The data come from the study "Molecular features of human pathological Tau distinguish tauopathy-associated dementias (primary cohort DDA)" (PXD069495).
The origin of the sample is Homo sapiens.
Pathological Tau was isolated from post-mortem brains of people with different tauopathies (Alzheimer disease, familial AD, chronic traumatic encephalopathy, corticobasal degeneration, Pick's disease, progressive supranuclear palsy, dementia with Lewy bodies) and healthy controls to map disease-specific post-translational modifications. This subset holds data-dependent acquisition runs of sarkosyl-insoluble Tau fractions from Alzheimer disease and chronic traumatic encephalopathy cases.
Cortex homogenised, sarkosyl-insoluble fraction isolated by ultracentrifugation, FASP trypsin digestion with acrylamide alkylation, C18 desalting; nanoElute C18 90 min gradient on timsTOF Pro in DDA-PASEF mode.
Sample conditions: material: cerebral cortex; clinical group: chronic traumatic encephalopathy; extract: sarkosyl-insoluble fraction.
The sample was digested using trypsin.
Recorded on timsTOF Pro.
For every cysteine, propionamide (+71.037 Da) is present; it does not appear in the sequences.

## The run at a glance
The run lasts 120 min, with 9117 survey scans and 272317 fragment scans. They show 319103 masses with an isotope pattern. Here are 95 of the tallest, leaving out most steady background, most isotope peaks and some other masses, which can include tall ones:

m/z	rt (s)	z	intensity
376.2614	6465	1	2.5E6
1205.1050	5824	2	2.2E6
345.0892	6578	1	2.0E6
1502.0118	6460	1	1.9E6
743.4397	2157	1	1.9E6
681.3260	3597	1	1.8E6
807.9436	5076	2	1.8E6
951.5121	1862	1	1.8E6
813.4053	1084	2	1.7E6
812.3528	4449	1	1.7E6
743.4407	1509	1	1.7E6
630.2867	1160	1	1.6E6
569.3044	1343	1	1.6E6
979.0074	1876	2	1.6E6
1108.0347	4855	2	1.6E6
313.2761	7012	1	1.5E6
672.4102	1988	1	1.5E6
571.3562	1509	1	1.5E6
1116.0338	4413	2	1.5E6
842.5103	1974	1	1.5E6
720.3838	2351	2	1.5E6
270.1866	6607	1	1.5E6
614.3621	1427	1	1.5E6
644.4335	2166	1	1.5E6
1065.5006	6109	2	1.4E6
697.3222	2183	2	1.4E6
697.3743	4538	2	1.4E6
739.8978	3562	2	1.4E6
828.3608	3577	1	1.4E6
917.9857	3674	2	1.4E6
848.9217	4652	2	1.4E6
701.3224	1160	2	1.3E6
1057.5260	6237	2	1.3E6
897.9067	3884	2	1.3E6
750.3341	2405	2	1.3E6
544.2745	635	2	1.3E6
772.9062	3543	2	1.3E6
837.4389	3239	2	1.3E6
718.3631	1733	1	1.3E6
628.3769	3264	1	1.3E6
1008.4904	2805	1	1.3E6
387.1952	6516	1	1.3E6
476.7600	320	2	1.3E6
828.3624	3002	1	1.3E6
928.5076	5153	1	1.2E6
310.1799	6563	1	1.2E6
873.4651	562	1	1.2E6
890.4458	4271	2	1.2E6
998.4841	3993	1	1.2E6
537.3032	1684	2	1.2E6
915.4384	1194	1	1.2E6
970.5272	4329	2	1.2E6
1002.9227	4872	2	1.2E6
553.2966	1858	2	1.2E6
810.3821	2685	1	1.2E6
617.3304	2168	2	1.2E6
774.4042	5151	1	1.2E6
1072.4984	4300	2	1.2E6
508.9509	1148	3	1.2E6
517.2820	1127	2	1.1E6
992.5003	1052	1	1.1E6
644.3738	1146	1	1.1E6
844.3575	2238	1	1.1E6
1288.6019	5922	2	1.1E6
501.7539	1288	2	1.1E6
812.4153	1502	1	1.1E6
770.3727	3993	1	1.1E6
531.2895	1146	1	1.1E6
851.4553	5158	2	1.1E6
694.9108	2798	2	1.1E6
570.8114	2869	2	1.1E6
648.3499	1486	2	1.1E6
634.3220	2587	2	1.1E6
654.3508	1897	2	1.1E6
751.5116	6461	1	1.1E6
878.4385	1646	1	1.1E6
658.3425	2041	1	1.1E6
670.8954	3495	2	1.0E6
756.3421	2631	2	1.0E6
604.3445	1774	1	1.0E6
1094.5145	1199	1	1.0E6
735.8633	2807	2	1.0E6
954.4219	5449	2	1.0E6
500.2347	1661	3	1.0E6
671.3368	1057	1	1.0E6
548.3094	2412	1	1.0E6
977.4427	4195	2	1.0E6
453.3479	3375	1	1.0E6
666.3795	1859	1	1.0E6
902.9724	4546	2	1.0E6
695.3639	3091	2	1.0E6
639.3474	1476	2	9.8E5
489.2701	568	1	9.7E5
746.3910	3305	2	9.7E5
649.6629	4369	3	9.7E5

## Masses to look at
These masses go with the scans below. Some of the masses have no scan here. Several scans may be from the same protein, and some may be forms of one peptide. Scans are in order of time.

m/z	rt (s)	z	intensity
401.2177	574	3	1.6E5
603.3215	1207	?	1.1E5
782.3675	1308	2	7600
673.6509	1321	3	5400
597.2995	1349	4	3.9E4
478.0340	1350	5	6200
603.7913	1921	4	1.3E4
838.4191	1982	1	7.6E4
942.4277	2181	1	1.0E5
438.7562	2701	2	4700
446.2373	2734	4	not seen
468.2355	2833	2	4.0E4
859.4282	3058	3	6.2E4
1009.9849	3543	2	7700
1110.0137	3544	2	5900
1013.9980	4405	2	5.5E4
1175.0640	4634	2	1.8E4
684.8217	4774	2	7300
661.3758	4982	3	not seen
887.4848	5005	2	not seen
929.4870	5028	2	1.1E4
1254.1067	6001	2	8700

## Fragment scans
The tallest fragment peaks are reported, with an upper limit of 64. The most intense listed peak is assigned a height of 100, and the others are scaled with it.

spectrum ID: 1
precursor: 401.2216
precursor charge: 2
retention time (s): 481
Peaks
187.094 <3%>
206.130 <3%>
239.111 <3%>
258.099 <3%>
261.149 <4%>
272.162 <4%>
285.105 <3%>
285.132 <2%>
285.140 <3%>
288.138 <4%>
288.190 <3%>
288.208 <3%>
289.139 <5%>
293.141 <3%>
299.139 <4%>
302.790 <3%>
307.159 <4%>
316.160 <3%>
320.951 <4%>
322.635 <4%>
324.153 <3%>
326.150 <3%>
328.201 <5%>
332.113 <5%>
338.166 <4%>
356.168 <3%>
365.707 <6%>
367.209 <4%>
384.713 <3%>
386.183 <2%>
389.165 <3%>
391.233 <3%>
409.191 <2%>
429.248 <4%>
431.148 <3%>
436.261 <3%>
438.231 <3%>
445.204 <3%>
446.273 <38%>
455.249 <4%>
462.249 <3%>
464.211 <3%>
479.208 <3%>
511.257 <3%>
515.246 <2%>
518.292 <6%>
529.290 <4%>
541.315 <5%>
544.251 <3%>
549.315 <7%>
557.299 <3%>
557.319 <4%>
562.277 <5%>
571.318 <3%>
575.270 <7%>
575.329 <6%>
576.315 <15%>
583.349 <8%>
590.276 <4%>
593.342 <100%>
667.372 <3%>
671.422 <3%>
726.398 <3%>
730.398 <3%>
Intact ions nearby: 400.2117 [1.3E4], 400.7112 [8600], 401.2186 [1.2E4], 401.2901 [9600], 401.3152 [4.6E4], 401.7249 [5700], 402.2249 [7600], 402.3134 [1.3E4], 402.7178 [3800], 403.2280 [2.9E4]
Putative peptide: AHFTGLR, good, 90%
Peaks accounted for: [(593.34, "y(5)+"), (446.27, "y(4)+"), (576.32, "y(5)-NH3+"), (575.33, "y(5)-H2O+"), (365.71, "y(6)++"), (328.20, "y(3)-NH3+"), (429.25, "y(4)-NH3+"), (272.16, "TGL internal"), (338.17, "b(3)-H2O+"), (356.17, "b(3)+"), (730.40, "y(6)+"), (288.21, "y(2)+"), (386.18, "HFT internal")]

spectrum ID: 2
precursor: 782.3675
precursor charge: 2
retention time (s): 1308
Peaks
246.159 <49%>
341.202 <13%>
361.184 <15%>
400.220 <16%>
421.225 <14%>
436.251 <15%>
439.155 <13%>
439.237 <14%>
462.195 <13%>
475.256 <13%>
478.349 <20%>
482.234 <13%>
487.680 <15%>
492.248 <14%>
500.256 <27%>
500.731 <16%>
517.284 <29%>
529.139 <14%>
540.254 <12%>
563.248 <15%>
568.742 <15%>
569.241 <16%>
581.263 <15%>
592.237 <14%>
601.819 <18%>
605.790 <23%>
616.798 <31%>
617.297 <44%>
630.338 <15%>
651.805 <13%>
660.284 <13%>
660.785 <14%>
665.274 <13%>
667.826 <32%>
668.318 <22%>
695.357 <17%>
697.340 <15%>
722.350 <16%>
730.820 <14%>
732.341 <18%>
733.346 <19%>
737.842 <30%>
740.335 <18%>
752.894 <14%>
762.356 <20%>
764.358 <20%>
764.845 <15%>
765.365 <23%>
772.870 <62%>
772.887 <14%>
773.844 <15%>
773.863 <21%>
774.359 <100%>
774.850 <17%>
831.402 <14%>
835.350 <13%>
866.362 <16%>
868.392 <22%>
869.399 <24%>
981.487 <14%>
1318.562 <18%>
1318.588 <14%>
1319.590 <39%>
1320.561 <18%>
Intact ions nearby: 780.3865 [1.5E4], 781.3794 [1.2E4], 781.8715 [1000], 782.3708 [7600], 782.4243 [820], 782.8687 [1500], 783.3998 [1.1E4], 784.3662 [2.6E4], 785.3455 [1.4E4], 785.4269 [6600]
Putative peptide: NLLSCENSDRDAR, good, 90%
Peaks accounted for: [(246.16, "y(2)+"), (517.28, "y(4)+"), (500.26, "y(4)-NH3+"), (1318.56, "b(11)+"), (569.24, "y(9)++ isotope"), (568.74, "y(9)++"), (361.18, "y(3)+"), (773.84, "parent-NH3++"), (660.79, "y(11)-NH3++ isotope"), (1318.59, "y(11)-H2O+"), (660.28, "y(11)-NH3++")]

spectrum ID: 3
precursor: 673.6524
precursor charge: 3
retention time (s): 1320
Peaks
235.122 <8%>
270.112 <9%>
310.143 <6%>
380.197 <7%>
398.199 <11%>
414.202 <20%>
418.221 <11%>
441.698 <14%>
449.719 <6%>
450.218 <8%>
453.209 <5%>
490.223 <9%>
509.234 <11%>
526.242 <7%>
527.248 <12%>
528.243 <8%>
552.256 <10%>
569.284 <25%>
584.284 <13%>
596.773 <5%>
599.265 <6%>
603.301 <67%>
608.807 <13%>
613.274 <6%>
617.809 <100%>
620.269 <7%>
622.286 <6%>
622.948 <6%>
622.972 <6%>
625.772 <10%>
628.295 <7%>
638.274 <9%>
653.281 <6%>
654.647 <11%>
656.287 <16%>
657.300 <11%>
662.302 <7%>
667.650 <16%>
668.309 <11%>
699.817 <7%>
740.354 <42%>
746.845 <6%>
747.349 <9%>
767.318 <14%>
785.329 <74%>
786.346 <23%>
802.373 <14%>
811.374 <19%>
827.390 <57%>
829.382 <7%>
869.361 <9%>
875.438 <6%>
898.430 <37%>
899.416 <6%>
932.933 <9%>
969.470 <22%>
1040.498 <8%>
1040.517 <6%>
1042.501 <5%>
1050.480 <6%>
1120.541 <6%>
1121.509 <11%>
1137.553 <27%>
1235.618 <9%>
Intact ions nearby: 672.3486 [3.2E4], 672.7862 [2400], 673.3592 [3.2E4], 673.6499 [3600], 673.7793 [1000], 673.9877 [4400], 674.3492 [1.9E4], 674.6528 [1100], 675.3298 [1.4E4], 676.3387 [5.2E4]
Putative peptide: GPDKEEEPPAAASHGQGWR, firm, 99%
Peaks accounted for: [(617.81, "y(12)++"), (785.33, "b(7)+"), (603.30, "y(5)+"), (827.39, "y(7)+"), (740.35, "y(6)+"), (898.43, "y(8)+"), (1137.55, "y(11)+"), (569.28, "y(11)++"), (969.47, "y(9)+"), (414.20, "y(7)++"), (811.37, "y(15)++"), (667.65, "parent-H2O+++"), (656.29, "b(6)+"), (767.32, "b(7)-H2O+"), (441.70, "b(8)++"), (802.37, "y(15)-H2O++"), (608.81, "y(12)-H2O++"), (527.25, "b(5)+"), (509.23, "b(5)-H2O+"), (398.20, "b(4)+"), (418.22, "y(3)+"), (654.65, "y(18)+++"), (1121.51, "b(11)+"), (552.26, "b(11)-H2O++"), (747.35, "y(14)++ isotope"), (932.93, "y(17)++"), (490.22, "b(9)++"), (638.27, "b(6)-H2O+"), (270.11, "b(3)+"), (1040.50, "y(10)+"), (380.20, "b(4)-H2O+"), (628.30, "a(6)+"), (699.82, "b(14)-H2O++"), (599.27, "PDKEE internal"), (1120.54, "y(11)-NH3+"), (449.72, "y(8)++"), (1050.48, "b(10)+"), (746.85, "y(14)++"), (596.77, "b(12)++")]

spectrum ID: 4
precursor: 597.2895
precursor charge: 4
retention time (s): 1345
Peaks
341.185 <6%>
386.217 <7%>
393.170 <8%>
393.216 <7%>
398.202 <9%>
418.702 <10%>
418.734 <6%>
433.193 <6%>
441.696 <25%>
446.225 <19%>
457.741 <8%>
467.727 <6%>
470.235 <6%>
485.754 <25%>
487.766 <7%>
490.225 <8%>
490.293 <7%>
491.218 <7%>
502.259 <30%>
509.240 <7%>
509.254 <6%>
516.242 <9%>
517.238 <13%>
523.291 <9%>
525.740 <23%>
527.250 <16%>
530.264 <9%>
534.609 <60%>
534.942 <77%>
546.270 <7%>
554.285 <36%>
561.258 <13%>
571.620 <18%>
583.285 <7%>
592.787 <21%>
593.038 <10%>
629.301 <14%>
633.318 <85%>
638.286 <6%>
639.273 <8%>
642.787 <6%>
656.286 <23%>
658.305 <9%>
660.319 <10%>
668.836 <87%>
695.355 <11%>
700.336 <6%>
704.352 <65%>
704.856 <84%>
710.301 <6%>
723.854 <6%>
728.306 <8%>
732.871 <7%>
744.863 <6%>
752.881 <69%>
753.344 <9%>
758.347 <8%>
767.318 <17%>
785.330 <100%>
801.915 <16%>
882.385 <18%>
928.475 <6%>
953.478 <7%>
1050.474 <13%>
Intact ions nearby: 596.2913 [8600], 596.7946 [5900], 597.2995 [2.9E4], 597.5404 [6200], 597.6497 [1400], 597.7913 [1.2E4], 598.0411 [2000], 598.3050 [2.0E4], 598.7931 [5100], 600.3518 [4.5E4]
Against scan 3, the neutral mass is about 367.19 Da heavier. The peaks in common include that scan's b(4)+, b(5)+, b(6)+, b(7)+, b(8)++, b(9)++ and b(10)+. Moved by the same mass, divided by the ion's charge: that scan's y(8)++ to 633.32 (y(12)++ here), y(11)++ to 752.88 (y(15)++ here).
Putative peptide: GPDKEEEPPAAASHGQGWRPGGR, firm, 99%
Peaks accounted for: [(785.33, "b(7)+"), (668.84, "y(13)++"), (633.32, "y(12)++"), (704.86, "y(14)++ isotope"), (534.94, "y(16)+++ isotope"), (752.88, "y(15)++"), (704.35, "y(14)++"), (534.61, "y(16)+++"), (554.29, "y(10)++"), (502.26, "y(15)+++"), (485.75, "y(9)++"), (441.70, "b(8)++"), (656.29, "b(6)+"), (525.74, "b(10)++"), (592.79, "parent-H2O++++"), (446.23, "y(13)+++"), (882.39, "b(8)+"), (767.32, "b(7)-H2O+"), (527.25, "b(5)+"), (1050.47, "b(10)+"), (561.26, "b(11)++"), (695.36, "y(14)-H2O++"), (660.32, "y(13)-NH3++"), (593.04, "parent-NH3++++"), (398.20, "b(4)+"), (728.31, "PDKEEE internal"), (393.17, "b(7)++"), (490.23, "b(9)++"), (639.27, "b(6)-NH3+"), (953.48, "y(9)-NH3+"), (393.22, "y(7)++"), (386.22, "y(4)+"), (509.24, "b(5)-H2O+"), (341.19, "PDK internal"), (638.29, "b(6)-H2O+")]

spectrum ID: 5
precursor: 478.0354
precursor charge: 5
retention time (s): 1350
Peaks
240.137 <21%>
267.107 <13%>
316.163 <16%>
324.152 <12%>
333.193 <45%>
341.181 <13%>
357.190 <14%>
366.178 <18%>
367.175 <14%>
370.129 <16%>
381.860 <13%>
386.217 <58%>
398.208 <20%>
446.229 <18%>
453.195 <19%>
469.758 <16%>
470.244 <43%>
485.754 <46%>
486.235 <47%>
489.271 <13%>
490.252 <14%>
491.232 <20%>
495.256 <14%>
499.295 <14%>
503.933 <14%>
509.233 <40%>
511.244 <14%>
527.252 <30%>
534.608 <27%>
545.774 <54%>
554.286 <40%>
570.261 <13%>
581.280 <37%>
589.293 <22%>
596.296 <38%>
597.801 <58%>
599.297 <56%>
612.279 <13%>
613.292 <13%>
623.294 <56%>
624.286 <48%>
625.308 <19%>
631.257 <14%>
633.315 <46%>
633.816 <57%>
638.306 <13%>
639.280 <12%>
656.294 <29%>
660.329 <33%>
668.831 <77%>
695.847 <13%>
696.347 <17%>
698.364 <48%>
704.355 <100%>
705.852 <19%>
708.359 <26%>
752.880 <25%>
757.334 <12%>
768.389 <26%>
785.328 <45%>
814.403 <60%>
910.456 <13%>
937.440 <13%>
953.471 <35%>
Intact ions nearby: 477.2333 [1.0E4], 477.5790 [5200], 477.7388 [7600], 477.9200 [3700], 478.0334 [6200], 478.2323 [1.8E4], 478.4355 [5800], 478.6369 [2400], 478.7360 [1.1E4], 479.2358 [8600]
The same neutral mass as scan 4, in a different charge state and at about the same time. The peaks in common include that scan's y(9)++, y(10)++, y(12)++, y(13)++, y(13)+++, y(14)++, y(15)++ and y(16)+++.
Putative peptide: GPDKEEEPPAAASHGQGWRPGGR, firm, 99%
Peaks accounted for: [(704.36, "y(14)++"), (668.83, "y(13)++"), (386.22, "y(4)+"), (597.80, "y(11)++"), (633.82, "y(12)++ isotope"), (545.77, "y(10)-NH3++"), (485.75, "y(9)++"), (633.32, "y(12)++"), (785.33, "b(7)+"), (554.29, "y(10)++"), (509.23, "b(5)-H2O+"), (953.47, "y(9)-NH3+"), (660.33, "y(13)-NH3++"), (527.25, "b(5)+"), (656.29, "b(6)+"), (534.61, "y(16)+++"), (768.39, "y(7)-NH3+"), (752.88, "y(15)++"), (589.29, "y(11)-NH3++"), (240.14, "PAA internal"), (398.21, "b(4)+"), (446.23, "y(13)+++"), (696.35, "y(14)-NH3++ isotope"), (367.18, "AASH internal"), (495.26, "PPAAAS internal"), (695.85, "y(14)-NH3++")]

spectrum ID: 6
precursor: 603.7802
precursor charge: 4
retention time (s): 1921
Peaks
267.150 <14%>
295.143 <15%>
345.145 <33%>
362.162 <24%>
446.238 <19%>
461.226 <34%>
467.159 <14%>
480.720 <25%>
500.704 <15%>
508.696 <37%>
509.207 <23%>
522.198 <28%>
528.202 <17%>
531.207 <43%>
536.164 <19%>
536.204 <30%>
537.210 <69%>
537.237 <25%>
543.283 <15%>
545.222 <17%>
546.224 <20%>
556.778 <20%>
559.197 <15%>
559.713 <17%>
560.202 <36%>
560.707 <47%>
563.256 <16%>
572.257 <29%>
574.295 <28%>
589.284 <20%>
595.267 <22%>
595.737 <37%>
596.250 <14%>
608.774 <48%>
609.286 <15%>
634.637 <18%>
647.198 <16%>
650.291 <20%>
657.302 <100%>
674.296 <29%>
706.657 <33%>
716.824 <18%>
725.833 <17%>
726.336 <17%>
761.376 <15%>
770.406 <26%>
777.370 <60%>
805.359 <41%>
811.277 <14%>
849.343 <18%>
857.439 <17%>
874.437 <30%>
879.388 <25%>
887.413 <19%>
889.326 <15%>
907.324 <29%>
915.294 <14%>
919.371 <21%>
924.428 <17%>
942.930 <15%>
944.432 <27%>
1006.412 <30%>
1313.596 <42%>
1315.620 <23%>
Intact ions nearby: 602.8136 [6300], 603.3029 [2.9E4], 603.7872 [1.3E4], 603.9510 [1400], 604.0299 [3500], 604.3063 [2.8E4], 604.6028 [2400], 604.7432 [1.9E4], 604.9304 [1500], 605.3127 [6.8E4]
Putative peptide: FFSEQVSHHPPISACHCESK, firm, 99%
Peaks accounted for: [(657.30, "y(11)++"), (608.77, "y(10)++"), (1313.60, "y(11)+"), (461.23, "VSHH internal"), (706.66, "y(18)+++"), (1006.41, "y(8)+"), (674.30, "y(5)+"), (944.43, "b(8)-H2O+"), (537.24, "y(4)+"), (919.37, "y(7)+"), (887.41, "y(15)++"), (716.82, "y(12)-H2O++"), (634.64, "y(16)+++"), (726.34, "y(12)++ isotope"), (725.83, "y(12)++"), (942.93, "y(16)-NH3++"), (295.14, "b(2)+"), (267.15, "a(2)+")]

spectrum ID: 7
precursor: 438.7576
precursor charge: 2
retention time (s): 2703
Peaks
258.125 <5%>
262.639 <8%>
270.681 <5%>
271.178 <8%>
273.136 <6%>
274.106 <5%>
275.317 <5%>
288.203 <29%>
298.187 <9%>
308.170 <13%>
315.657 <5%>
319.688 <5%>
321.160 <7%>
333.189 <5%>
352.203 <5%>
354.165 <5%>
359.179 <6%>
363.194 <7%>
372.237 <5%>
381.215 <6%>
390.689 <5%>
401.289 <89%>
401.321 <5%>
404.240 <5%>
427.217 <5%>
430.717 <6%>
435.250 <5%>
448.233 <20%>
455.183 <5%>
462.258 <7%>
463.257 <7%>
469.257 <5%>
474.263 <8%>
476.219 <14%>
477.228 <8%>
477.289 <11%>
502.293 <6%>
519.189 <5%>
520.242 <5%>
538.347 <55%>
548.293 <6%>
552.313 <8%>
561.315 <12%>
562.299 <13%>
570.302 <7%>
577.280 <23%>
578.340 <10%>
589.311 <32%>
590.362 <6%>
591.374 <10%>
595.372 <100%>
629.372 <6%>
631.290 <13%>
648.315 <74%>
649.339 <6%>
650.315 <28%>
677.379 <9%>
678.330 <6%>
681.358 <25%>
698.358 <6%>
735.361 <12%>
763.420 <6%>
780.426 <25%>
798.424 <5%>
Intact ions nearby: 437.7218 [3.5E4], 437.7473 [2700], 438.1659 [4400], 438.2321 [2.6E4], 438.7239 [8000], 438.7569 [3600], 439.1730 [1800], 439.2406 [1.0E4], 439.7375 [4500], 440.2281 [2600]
Putative peptide: QM(+15.99)SLLLR, tentative, 50%; alternatively IHGAD(-18.01)IIR, speculative, 5%
More than one peptide fits the precursor and some of the fragments.
Fragments explained for the leading candidate: [(401.29, "y(3)+"), (589.31, "b(5)+"), (288.20, "y(2)+"), (476.22, "b(4)+"), (271.18, "y(2)-NH3+")]

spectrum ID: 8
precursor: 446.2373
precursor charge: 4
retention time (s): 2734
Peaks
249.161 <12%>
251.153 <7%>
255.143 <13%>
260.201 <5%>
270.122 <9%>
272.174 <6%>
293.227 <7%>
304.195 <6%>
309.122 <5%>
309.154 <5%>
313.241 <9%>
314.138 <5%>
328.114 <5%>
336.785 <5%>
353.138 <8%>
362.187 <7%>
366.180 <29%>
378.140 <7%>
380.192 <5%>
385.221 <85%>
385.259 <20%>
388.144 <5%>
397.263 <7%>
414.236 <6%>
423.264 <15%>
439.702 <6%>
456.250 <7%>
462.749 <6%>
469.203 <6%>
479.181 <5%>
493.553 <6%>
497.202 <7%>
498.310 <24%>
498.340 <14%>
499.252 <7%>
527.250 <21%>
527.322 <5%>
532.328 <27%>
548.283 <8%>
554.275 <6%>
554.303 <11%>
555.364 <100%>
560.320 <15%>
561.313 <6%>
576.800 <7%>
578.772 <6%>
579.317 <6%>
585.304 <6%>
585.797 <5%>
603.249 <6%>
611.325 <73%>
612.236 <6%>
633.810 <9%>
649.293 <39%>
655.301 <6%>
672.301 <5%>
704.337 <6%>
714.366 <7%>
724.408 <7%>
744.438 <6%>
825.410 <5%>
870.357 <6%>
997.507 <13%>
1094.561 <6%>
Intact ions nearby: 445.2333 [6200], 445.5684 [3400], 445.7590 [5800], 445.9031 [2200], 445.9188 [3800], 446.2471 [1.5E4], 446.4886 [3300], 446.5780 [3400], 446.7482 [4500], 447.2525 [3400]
Putative peptide: RIDLDTEEHIYHLK, firm, 99%
Peaks accounted for: [(385.22, "b(3)+"), (498.31, "b(4)+"), (560.32, "y(4)+"), (633.81, "y(10)-H2O++"), (497.20, "TEEH internal"), (362.19, "EHI-H2O internal"), (714.37, "b(6)+"), (576.80, "y(9)-NH3++"), (397.26, "y(3)+"), (585.30, "y(9)++"), (825.41, "b(7)-H2O+"), (380.19, "EHI internal"), (260.20, "y(2)+")]
Apparently also in the isolation window: LHDPEGMGIIPR, 3+, precursor 445.57. Ions: b(2)+ 251.15, y(2)+ 272.17, b(3)+ 366.18, y(3)+ 385.26, y(4)+ 498.34, y(5)+ 555.36, b(6)+ 649.29

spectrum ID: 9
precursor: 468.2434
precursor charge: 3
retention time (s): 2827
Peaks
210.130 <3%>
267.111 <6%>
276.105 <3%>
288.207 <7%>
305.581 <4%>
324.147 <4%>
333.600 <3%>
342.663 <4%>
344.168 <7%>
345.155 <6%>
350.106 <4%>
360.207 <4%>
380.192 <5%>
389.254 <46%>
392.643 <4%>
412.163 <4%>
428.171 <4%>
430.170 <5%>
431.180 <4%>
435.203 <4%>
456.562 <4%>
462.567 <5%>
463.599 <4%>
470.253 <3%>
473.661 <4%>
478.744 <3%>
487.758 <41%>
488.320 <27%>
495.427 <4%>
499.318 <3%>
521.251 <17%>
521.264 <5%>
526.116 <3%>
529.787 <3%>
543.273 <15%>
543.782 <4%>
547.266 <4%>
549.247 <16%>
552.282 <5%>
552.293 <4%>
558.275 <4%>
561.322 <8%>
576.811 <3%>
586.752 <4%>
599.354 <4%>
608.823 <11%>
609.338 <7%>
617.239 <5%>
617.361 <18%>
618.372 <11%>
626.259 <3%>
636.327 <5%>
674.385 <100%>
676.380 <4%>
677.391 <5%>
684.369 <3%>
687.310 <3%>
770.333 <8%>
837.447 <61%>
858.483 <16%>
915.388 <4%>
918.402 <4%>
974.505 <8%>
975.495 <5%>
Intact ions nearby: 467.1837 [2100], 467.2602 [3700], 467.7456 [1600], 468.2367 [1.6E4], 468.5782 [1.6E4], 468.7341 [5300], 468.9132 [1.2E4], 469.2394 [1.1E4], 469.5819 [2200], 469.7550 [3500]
Putative peptide: WIEHYGEVTIR, firm, 99%
Peaks accounted for: [(674.39, "y(6)+"), (837.45, "y(7)+"), (389.25, "y(3)+"), (487.76, "y(8)++"), (488.32, "y(4)+"), (617.36, "y(5)+"), (543.27, "y(9)-H2O++"), (608.82, "y(10)++"), (974.51, "y(8)+"), (288.21, "y(2)+"), (267.11, "EH internal"), (552.28, "y(9)++"), (380.19, "IEH internal"), (430.17, "EHY internal"), (462.57, "parent-NH3+++"), (412.16, "EHY-H2O internal"), (599.35, "y(5)-H2O+"), (915.39, "b(7)+"), (478.74, "y(8)-H2O++")]

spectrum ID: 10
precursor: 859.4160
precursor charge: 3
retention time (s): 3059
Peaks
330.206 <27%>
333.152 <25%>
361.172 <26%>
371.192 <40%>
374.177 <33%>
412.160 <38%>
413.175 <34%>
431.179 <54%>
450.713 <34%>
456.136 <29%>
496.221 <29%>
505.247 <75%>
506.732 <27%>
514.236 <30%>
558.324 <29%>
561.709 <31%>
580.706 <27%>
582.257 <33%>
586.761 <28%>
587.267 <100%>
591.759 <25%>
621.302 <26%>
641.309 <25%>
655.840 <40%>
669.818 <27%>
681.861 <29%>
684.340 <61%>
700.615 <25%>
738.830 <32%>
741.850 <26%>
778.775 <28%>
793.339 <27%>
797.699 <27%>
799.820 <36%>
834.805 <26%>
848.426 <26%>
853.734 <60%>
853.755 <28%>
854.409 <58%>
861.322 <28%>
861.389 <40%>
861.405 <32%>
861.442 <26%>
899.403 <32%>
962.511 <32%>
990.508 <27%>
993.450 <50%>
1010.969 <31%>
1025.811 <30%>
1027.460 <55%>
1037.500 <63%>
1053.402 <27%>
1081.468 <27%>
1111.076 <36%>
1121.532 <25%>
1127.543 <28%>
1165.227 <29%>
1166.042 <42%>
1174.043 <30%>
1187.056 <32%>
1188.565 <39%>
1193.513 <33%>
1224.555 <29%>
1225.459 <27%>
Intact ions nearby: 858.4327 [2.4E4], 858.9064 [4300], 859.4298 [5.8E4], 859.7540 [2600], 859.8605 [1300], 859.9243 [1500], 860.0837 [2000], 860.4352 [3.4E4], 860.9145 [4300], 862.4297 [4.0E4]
Putative peptide: KTQTVCNFTDGALVQHQEWDGK, good, 90%
Peaks accounted for: [(505.25, "y(4)+"), (684.34, "y(12)++"), (853.73, "parent-NH3+++"), (1027.46, "y(8)+"), (655.84, "y(11)++"), (899.40, "y(7)+"), (1187.06, "b(20)++"), (514.24, "y(8)++"), (1174.04, "y(20)++"), (558.32, "b(5)+"), (1224.56, "y(21)++"), (741.85, "y(13)++")]

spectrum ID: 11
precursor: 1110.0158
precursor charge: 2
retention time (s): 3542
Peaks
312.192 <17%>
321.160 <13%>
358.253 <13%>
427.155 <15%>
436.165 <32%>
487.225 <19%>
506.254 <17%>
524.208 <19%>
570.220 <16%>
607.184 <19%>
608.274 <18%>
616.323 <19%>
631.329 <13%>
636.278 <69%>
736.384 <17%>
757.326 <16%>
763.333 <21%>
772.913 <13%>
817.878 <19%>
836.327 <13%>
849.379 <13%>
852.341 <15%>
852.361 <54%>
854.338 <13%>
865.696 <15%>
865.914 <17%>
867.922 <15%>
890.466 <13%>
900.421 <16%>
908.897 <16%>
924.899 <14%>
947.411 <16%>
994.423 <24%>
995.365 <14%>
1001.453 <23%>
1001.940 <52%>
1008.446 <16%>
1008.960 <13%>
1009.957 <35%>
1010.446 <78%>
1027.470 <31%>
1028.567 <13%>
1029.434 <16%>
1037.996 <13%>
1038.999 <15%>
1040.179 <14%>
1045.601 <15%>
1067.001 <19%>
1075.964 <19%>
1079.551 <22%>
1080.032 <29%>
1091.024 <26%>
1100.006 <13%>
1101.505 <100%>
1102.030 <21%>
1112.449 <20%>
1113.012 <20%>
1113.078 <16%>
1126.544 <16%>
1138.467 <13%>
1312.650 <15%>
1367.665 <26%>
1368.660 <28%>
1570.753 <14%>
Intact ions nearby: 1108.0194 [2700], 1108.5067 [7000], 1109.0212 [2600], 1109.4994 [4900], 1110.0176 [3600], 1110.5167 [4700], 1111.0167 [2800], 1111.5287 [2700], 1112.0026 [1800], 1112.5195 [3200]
Putative peptide: TVCNFTDGALVQHQEWDGK, tentative, 40%
Peaks accounted for: [(1101.51, "parent-NH3++"), (1010.45, "y(8)-NH3+"), (636.28, "b(5)+"), (852.36, "b(7)+"), (1009.96, "y(17)++"), (436.17, "CNF internal"), (1027.47, "y(8)+"), (1368.66, "y(12)+ isotope"), (1367.67, "y(12)+"), (1001.45, "y(17)-NH3++"), (487.23, "y(4)-H2O+"), (865.91, "y(15)++"), (1126.54, "y(9)+"), (1008.45, "b(17)++"), (849.38, "b(15)-NH3++")]

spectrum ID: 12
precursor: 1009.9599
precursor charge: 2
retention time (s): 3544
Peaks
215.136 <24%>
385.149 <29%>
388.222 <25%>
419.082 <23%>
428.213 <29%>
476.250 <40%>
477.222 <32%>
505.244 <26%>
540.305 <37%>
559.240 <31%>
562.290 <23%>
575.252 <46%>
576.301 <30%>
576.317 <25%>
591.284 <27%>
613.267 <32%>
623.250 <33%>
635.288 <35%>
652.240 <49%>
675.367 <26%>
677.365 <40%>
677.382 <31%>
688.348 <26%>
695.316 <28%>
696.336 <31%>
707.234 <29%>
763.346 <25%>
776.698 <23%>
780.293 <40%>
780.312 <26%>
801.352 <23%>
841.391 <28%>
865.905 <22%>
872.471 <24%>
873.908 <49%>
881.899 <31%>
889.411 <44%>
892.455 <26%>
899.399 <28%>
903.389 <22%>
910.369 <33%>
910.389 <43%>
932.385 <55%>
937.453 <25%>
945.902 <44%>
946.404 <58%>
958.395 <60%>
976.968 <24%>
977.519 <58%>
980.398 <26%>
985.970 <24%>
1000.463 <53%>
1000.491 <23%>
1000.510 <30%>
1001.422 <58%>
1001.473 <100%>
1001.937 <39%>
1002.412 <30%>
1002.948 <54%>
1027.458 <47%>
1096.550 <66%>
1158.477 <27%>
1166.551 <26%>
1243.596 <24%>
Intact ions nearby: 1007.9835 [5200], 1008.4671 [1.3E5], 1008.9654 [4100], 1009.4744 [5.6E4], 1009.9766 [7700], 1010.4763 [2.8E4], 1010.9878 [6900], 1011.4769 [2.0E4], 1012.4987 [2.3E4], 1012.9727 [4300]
Against scan 10, this peptide measures about 557.32 Da lighter. Shared peaks include that scan's y(4)+, y(7)+ and y(8)+.
Putative peptide: CNFTDGALVQHQEWDGK, tentative, 60%
Peaks accounted for: [(1001.42, "parent-NH3++"), (652.24, "b(5)+"), (1027.46, "y(8)+"), (780.29, "b(7)+"), (899.40, "y(7)+"), (505.24, "y(4)+"), (865.91, "y(15)++")]

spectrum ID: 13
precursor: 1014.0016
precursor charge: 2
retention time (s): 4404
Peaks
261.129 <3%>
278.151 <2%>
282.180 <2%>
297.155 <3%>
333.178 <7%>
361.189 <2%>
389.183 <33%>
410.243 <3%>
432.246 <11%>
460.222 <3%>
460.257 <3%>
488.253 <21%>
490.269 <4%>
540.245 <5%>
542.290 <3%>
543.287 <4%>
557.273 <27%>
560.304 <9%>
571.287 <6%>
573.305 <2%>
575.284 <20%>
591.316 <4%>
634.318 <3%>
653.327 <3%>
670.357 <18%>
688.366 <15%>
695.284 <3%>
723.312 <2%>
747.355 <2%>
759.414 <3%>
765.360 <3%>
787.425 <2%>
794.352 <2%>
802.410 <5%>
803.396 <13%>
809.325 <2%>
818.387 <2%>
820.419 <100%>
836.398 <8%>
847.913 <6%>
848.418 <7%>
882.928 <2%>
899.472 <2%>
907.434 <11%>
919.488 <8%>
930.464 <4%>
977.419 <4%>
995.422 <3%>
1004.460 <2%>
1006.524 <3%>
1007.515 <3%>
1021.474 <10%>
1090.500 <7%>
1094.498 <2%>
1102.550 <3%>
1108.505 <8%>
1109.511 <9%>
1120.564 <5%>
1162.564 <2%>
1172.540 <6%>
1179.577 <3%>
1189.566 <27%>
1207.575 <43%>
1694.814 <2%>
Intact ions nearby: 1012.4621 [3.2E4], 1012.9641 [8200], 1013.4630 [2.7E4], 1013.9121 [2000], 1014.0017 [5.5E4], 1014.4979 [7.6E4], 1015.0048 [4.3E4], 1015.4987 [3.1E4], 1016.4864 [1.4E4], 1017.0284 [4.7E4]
Putative peptide: MIDLSFLTEEEQEAIMK, fair, 65%
Peaks accounted for: [(820.42, "b(7)+"), (1207.58, "y(10)+"), (848.42, "y(7)+"), (802.41, "b(7)-H2O+"), (591.32, "y(5)+"), (261.13, "y(2)-NH3+"), (1179.58, "b(10)+"), (573.31, "y(5)-H2O+"), (278.15, "y(2)+"), (882.93, "y(15)-H2O++")]

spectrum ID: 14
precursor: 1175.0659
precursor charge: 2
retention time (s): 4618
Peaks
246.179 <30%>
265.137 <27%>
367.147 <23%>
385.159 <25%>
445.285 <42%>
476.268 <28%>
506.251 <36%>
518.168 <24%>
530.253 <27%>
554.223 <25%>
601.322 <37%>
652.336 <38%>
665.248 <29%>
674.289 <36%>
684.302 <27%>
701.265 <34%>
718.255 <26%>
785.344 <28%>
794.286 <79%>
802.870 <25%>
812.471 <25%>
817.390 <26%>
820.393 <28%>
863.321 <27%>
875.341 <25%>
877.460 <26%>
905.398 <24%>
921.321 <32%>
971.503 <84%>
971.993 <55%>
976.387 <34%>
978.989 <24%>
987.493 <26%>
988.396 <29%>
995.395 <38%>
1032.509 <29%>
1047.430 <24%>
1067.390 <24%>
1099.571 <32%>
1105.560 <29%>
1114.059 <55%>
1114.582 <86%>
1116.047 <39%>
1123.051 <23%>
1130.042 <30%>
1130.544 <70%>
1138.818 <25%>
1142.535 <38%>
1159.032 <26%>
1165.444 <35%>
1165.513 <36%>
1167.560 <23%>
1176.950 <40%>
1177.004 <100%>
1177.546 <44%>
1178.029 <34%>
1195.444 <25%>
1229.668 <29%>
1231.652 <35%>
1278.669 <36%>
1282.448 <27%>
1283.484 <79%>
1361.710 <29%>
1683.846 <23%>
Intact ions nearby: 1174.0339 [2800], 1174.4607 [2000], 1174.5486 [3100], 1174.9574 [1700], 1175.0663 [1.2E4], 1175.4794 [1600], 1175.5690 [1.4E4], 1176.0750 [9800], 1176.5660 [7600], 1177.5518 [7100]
Putative peptide: TDDEEDLGIYVGEVNPNSIAAK, tentative, 60%; alternatively RSRSSSM(+15.99)SSLTGAYASGIPSSSR picked at isotope +1, speculative, 10%
More than one peptide fits the precursor and some of the fragments.
Fragments explained for the leading candidate: [(1099.57, "y(11)+"), (988.40, "b(9)+"), (1361.71, "y(13)+"), (875.34, "b(8)+")]

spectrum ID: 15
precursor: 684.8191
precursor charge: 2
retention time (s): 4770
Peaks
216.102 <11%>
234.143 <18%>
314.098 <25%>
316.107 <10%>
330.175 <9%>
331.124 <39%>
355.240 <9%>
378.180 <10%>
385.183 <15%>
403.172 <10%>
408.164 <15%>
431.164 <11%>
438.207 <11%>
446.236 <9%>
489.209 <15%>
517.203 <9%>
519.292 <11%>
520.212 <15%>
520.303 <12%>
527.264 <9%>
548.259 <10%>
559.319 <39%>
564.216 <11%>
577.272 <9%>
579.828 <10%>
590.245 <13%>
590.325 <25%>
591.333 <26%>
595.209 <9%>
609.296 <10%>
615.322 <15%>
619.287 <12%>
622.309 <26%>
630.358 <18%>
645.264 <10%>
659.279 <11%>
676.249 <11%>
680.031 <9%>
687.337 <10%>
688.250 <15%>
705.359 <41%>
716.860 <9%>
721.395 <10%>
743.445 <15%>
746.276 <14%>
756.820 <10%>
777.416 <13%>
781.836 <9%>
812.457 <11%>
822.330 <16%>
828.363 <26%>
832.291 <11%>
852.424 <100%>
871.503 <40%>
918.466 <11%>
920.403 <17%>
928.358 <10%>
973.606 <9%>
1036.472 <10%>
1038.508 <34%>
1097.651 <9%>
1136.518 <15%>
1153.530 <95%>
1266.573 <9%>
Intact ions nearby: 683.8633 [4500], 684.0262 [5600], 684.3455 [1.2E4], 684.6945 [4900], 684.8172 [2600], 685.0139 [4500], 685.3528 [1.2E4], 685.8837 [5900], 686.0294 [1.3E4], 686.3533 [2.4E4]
Putative peptide: SQDWFDAWVSK, firm, 99%
Peaks accounted for: [(852.42, "y(7)+"), (1153.53, "y(9)+"), (705.36, "y(6)+"), (331.12, "b(3)+"), (1038.51, "y(8)+"), (314.10, "b(3)-NH3+"), (590.33, "y(5)+"), (234.14, "y(2)+"), (489.21, "a(4)+"), (1136.52, "y(9)-NH3+"), (519.29, "y(4)+"), (216.10, "b(2)+"), (687.34, "y(6)-H2O+"), (577.27, "y(9)++"), (517.20, "b(4)+")]

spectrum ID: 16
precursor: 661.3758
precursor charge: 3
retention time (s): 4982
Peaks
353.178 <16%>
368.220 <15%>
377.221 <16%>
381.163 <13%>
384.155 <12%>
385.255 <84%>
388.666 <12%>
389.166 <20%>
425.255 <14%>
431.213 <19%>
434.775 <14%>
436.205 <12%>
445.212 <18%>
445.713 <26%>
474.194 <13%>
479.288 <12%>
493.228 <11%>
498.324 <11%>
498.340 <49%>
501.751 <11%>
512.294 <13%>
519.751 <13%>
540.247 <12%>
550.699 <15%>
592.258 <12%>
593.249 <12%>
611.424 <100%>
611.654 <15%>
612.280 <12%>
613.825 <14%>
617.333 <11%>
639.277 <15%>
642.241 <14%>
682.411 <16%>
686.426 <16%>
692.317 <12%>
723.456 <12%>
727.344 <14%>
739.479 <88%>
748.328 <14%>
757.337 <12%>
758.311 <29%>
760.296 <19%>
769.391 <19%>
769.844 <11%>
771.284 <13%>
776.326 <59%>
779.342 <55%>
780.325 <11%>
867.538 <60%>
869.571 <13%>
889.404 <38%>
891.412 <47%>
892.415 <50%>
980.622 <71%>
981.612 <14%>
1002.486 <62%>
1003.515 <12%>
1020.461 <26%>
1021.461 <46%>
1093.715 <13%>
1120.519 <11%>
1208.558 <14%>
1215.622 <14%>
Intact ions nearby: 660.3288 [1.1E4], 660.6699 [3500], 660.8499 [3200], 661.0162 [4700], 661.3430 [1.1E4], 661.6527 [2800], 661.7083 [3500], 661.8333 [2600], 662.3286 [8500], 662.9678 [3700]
Putative peptide: CKEENTIILQQLLPLR, firm, 99%
Peaks accounted for: [(611.42, "y(5)+"), (739.48, "y(6)+"), (385.26, "y(3)+"), (980.62, "y(8)+"), (1002.49, "b(8)+"), (867.54, "y(7)+"), (776.33, "b(6)+"), (498.34, "y(4)+"), (889.40, "b(7)+"), (758.31, "b(6)-H2O+"), (445.21, "b(7)++"), (748.33, "a(6)+"), (1093.72, "y(9)+"), (436.21, "b(7)-H2O++"), (388.67, "b(6)++"), (493.23, "b(8)-NH3++"), (501.75, "b(8)++")]

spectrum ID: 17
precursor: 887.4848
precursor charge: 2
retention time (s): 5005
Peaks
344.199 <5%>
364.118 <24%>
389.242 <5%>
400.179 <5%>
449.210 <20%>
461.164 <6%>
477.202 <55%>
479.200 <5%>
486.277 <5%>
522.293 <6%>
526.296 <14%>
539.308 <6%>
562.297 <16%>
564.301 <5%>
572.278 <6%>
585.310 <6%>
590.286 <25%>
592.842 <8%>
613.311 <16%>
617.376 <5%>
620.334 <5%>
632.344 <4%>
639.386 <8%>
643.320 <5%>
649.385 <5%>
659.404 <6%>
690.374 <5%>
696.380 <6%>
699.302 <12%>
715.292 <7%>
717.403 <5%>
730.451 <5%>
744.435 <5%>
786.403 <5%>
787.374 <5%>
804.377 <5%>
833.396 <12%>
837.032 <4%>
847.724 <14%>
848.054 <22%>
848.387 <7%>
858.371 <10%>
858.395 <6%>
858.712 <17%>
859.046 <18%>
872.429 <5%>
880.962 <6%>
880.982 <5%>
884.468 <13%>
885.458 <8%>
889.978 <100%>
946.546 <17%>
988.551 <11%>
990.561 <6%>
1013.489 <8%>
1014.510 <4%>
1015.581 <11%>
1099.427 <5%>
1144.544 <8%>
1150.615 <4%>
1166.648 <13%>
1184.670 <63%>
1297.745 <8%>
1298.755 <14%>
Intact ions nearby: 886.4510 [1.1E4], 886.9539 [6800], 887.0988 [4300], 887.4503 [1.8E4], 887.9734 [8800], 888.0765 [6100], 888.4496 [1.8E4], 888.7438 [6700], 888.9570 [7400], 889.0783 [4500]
Putative peptide: SM(+15.99)EILPVGTLNVM(+15.99)LPK, good, 90%
Peaks accounted for: [(1184.67, "y(11)+"), (477.20, "b(4)+"), (590.29, "b(5)+"), (364.12, "b(3)+"), (449.21, "a(4)+"), (1166.65, "y(11)-H2O+"), (988.55, "y(9)+"), (1297.75, "y(12)+"), (592.84, "y(11)++"), (572.28, "b(5)-H2O+"), (717.40, "y(6)+"), (786.40, "b(7)+"), (649.39, "y(12)++"), (486.28, "y(4)-H2O+")]
Apparently also in the isolation window: KPDCDDWESGLNAM(+15.99)ECALHLEK, 3+, precursor 888.06. Ions: y(3)+ 389.24, y(4)+ 526.30, y(5)+ 639.39, y(7)+ 884.47

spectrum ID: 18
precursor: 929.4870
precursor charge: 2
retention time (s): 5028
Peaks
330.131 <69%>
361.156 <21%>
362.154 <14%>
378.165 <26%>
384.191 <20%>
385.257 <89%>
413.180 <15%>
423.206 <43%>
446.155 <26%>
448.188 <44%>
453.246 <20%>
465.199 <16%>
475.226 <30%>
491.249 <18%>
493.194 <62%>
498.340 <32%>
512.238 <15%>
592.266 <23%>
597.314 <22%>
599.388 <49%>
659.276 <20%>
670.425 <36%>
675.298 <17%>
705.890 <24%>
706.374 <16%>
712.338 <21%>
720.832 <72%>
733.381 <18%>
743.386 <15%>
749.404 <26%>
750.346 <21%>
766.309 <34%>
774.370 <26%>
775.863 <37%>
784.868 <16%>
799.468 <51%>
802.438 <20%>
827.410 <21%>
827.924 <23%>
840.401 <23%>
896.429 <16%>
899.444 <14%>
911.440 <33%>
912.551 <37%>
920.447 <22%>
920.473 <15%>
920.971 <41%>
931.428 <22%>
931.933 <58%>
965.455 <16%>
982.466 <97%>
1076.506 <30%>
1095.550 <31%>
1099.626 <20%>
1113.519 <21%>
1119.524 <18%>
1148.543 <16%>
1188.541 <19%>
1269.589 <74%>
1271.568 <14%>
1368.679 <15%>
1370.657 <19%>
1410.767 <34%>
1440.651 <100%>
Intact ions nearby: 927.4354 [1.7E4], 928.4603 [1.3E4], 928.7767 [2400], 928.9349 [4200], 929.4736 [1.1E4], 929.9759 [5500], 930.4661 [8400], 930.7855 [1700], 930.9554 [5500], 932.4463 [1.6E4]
Putative peptide: M(+15.99)VNSPNTWIEATLPLR, firm, 99%
Peaks accounted for: [(385.26, "y(3)+"), (799.47, "y(7)+"), (599.39, "y(5)+"), (448.19, "b(4)+"), (920.97, "parent-NH3++"), (912.55, "y(8)+"), (670.43, "y(6)+"), (1410.77, "y(12)+"), (498.34, "y(4)+"), (749.40, "y(13)++"), (705.89, "y(12)++"), (361.16, "b(3)+"), (384.19, "b(4)-CH4SO+"), (659.28, "b(6)+"), (1188.54, "b(10)+"), (413.18, "NSPN internal"), (920.47, "parent-H2O++")]

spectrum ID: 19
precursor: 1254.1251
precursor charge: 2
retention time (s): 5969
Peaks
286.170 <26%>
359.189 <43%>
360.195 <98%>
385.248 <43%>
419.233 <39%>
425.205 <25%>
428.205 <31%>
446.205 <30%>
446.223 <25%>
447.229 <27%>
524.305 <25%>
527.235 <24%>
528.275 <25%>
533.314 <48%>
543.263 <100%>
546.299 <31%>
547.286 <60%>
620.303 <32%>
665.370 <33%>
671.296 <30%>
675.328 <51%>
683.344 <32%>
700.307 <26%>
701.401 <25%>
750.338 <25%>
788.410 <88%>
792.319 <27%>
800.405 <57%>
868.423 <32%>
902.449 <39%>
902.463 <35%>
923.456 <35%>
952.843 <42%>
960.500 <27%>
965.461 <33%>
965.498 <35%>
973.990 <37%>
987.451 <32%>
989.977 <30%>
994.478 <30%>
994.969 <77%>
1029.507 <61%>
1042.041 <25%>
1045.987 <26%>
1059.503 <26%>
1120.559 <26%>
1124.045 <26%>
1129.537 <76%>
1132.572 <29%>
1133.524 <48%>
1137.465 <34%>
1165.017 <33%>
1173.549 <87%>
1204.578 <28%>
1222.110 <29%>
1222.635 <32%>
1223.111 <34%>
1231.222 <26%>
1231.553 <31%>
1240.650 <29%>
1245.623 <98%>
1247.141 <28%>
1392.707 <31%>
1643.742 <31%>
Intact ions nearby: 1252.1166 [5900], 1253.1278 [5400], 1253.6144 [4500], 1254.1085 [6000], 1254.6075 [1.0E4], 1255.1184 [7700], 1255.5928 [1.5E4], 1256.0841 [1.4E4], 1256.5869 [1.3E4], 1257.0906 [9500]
Putative peptide: M(+15.99)VISNPAATQSDIDFLIEEIER, good, 90%
Peaks accounted for: [(543.26, "b(5)-H2O+"), (1245.62, "parent-NH3++"), (360.20, "b(3)+"), (788.41, "y(6)+"), (1029.51, "b(10)+"), (800.41, "b(8)+"), (675.33, "y(5)+"), (419.23, "a(4)+"), (973.99, "y(17)++"), (965.46, "y(17)-NH3++"), (1231.55, "b(12)+"), (447.23, "b(4)+"), (528.28, "y(4)-H2O+")]

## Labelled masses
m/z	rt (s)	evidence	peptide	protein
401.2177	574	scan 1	AHFTGLR	BSCL2 (or a close relative)
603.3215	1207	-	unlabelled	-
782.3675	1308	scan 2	NLLSCENSDRDAR	GAD1
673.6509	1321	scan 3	GPDKEEEPPAAASHGQGWR	BSCL2
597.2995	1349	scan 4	GPDKEEEPPAAASHGQGWRPGGR	BSCL2
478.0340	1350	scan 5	GPDKEEEPPAAASHGQGWRPGGR	BSCL2
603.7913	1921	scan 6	FFSEQVSHHPPISACHCESK	OSBPL6
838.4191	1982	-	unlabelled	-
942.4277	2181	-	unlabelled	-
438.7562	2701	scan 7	QM(+15.99)SLLLR (uncertain)	-
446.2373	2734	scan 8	RIDLDTEEHIYHLK	OSBPL6
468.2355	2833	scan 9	WIEHYGEVTIR	OSBPL6
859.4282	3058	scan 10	KTQTVCNFTDGALVQHQEWDGK	FABP5
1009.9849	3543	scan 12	CNFTDGALVQHQEWDGK (uncertain)	FABP5 (or a close relative), if the peptide is right
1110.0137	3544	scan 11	TVCNFTDGALVQHQEWDGK (only a guess)	FABP5 (or a close relative), if the peptide is right
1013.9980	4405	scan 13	MIDLSFLTEEEQEAIMK (uncertain)	SYTL2, if the peptide is right
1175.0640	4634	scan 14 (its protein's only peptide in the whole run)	TDDEEDLGIYVGEVNPNSIAAK (uncertain)	PDZD4, if the peptide is right (rests on one peptide)
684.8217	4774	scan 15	SQDWFDAWVSK	OSBPL6
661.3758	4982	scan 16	CKEENTIILQQLLPLR	NLN
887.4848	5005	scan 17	SM(+15.99)EILPVGTLNVM(+15.99)LPK	OSBPL6
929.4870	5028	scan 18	M(+15.99)VNSPNTWIEATLPLR	SYTL2
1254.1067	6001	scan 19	M(+15.99)VISNPAATQSDIDFLIEEIER	GAD1

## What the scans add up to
- Scans 1, 3, 4 and 5: 3 peptides of Isoform 3 of Seipin (BSCL2, Q96G97-4). These scans cover residues 24-46 and 282-288 of its 462 residues. 1 of the peptides could also come from a close relative.
- Scans 2 and 19: 2 peptides of Glutamate decarboxylase 1 (GAD1, Q99259). These scans cover residues 75-87 and 568-589 of its 594 residues.
- Scans 6, 8, 9, 15 and 17: 5 peptides of Oxysterol-binding protein-related protein 6 (OSBPL6, Q9BZF3). These scans cover residues 149-162, 165-175, 667-686, 704-719 and 742-752 of its 934 residues.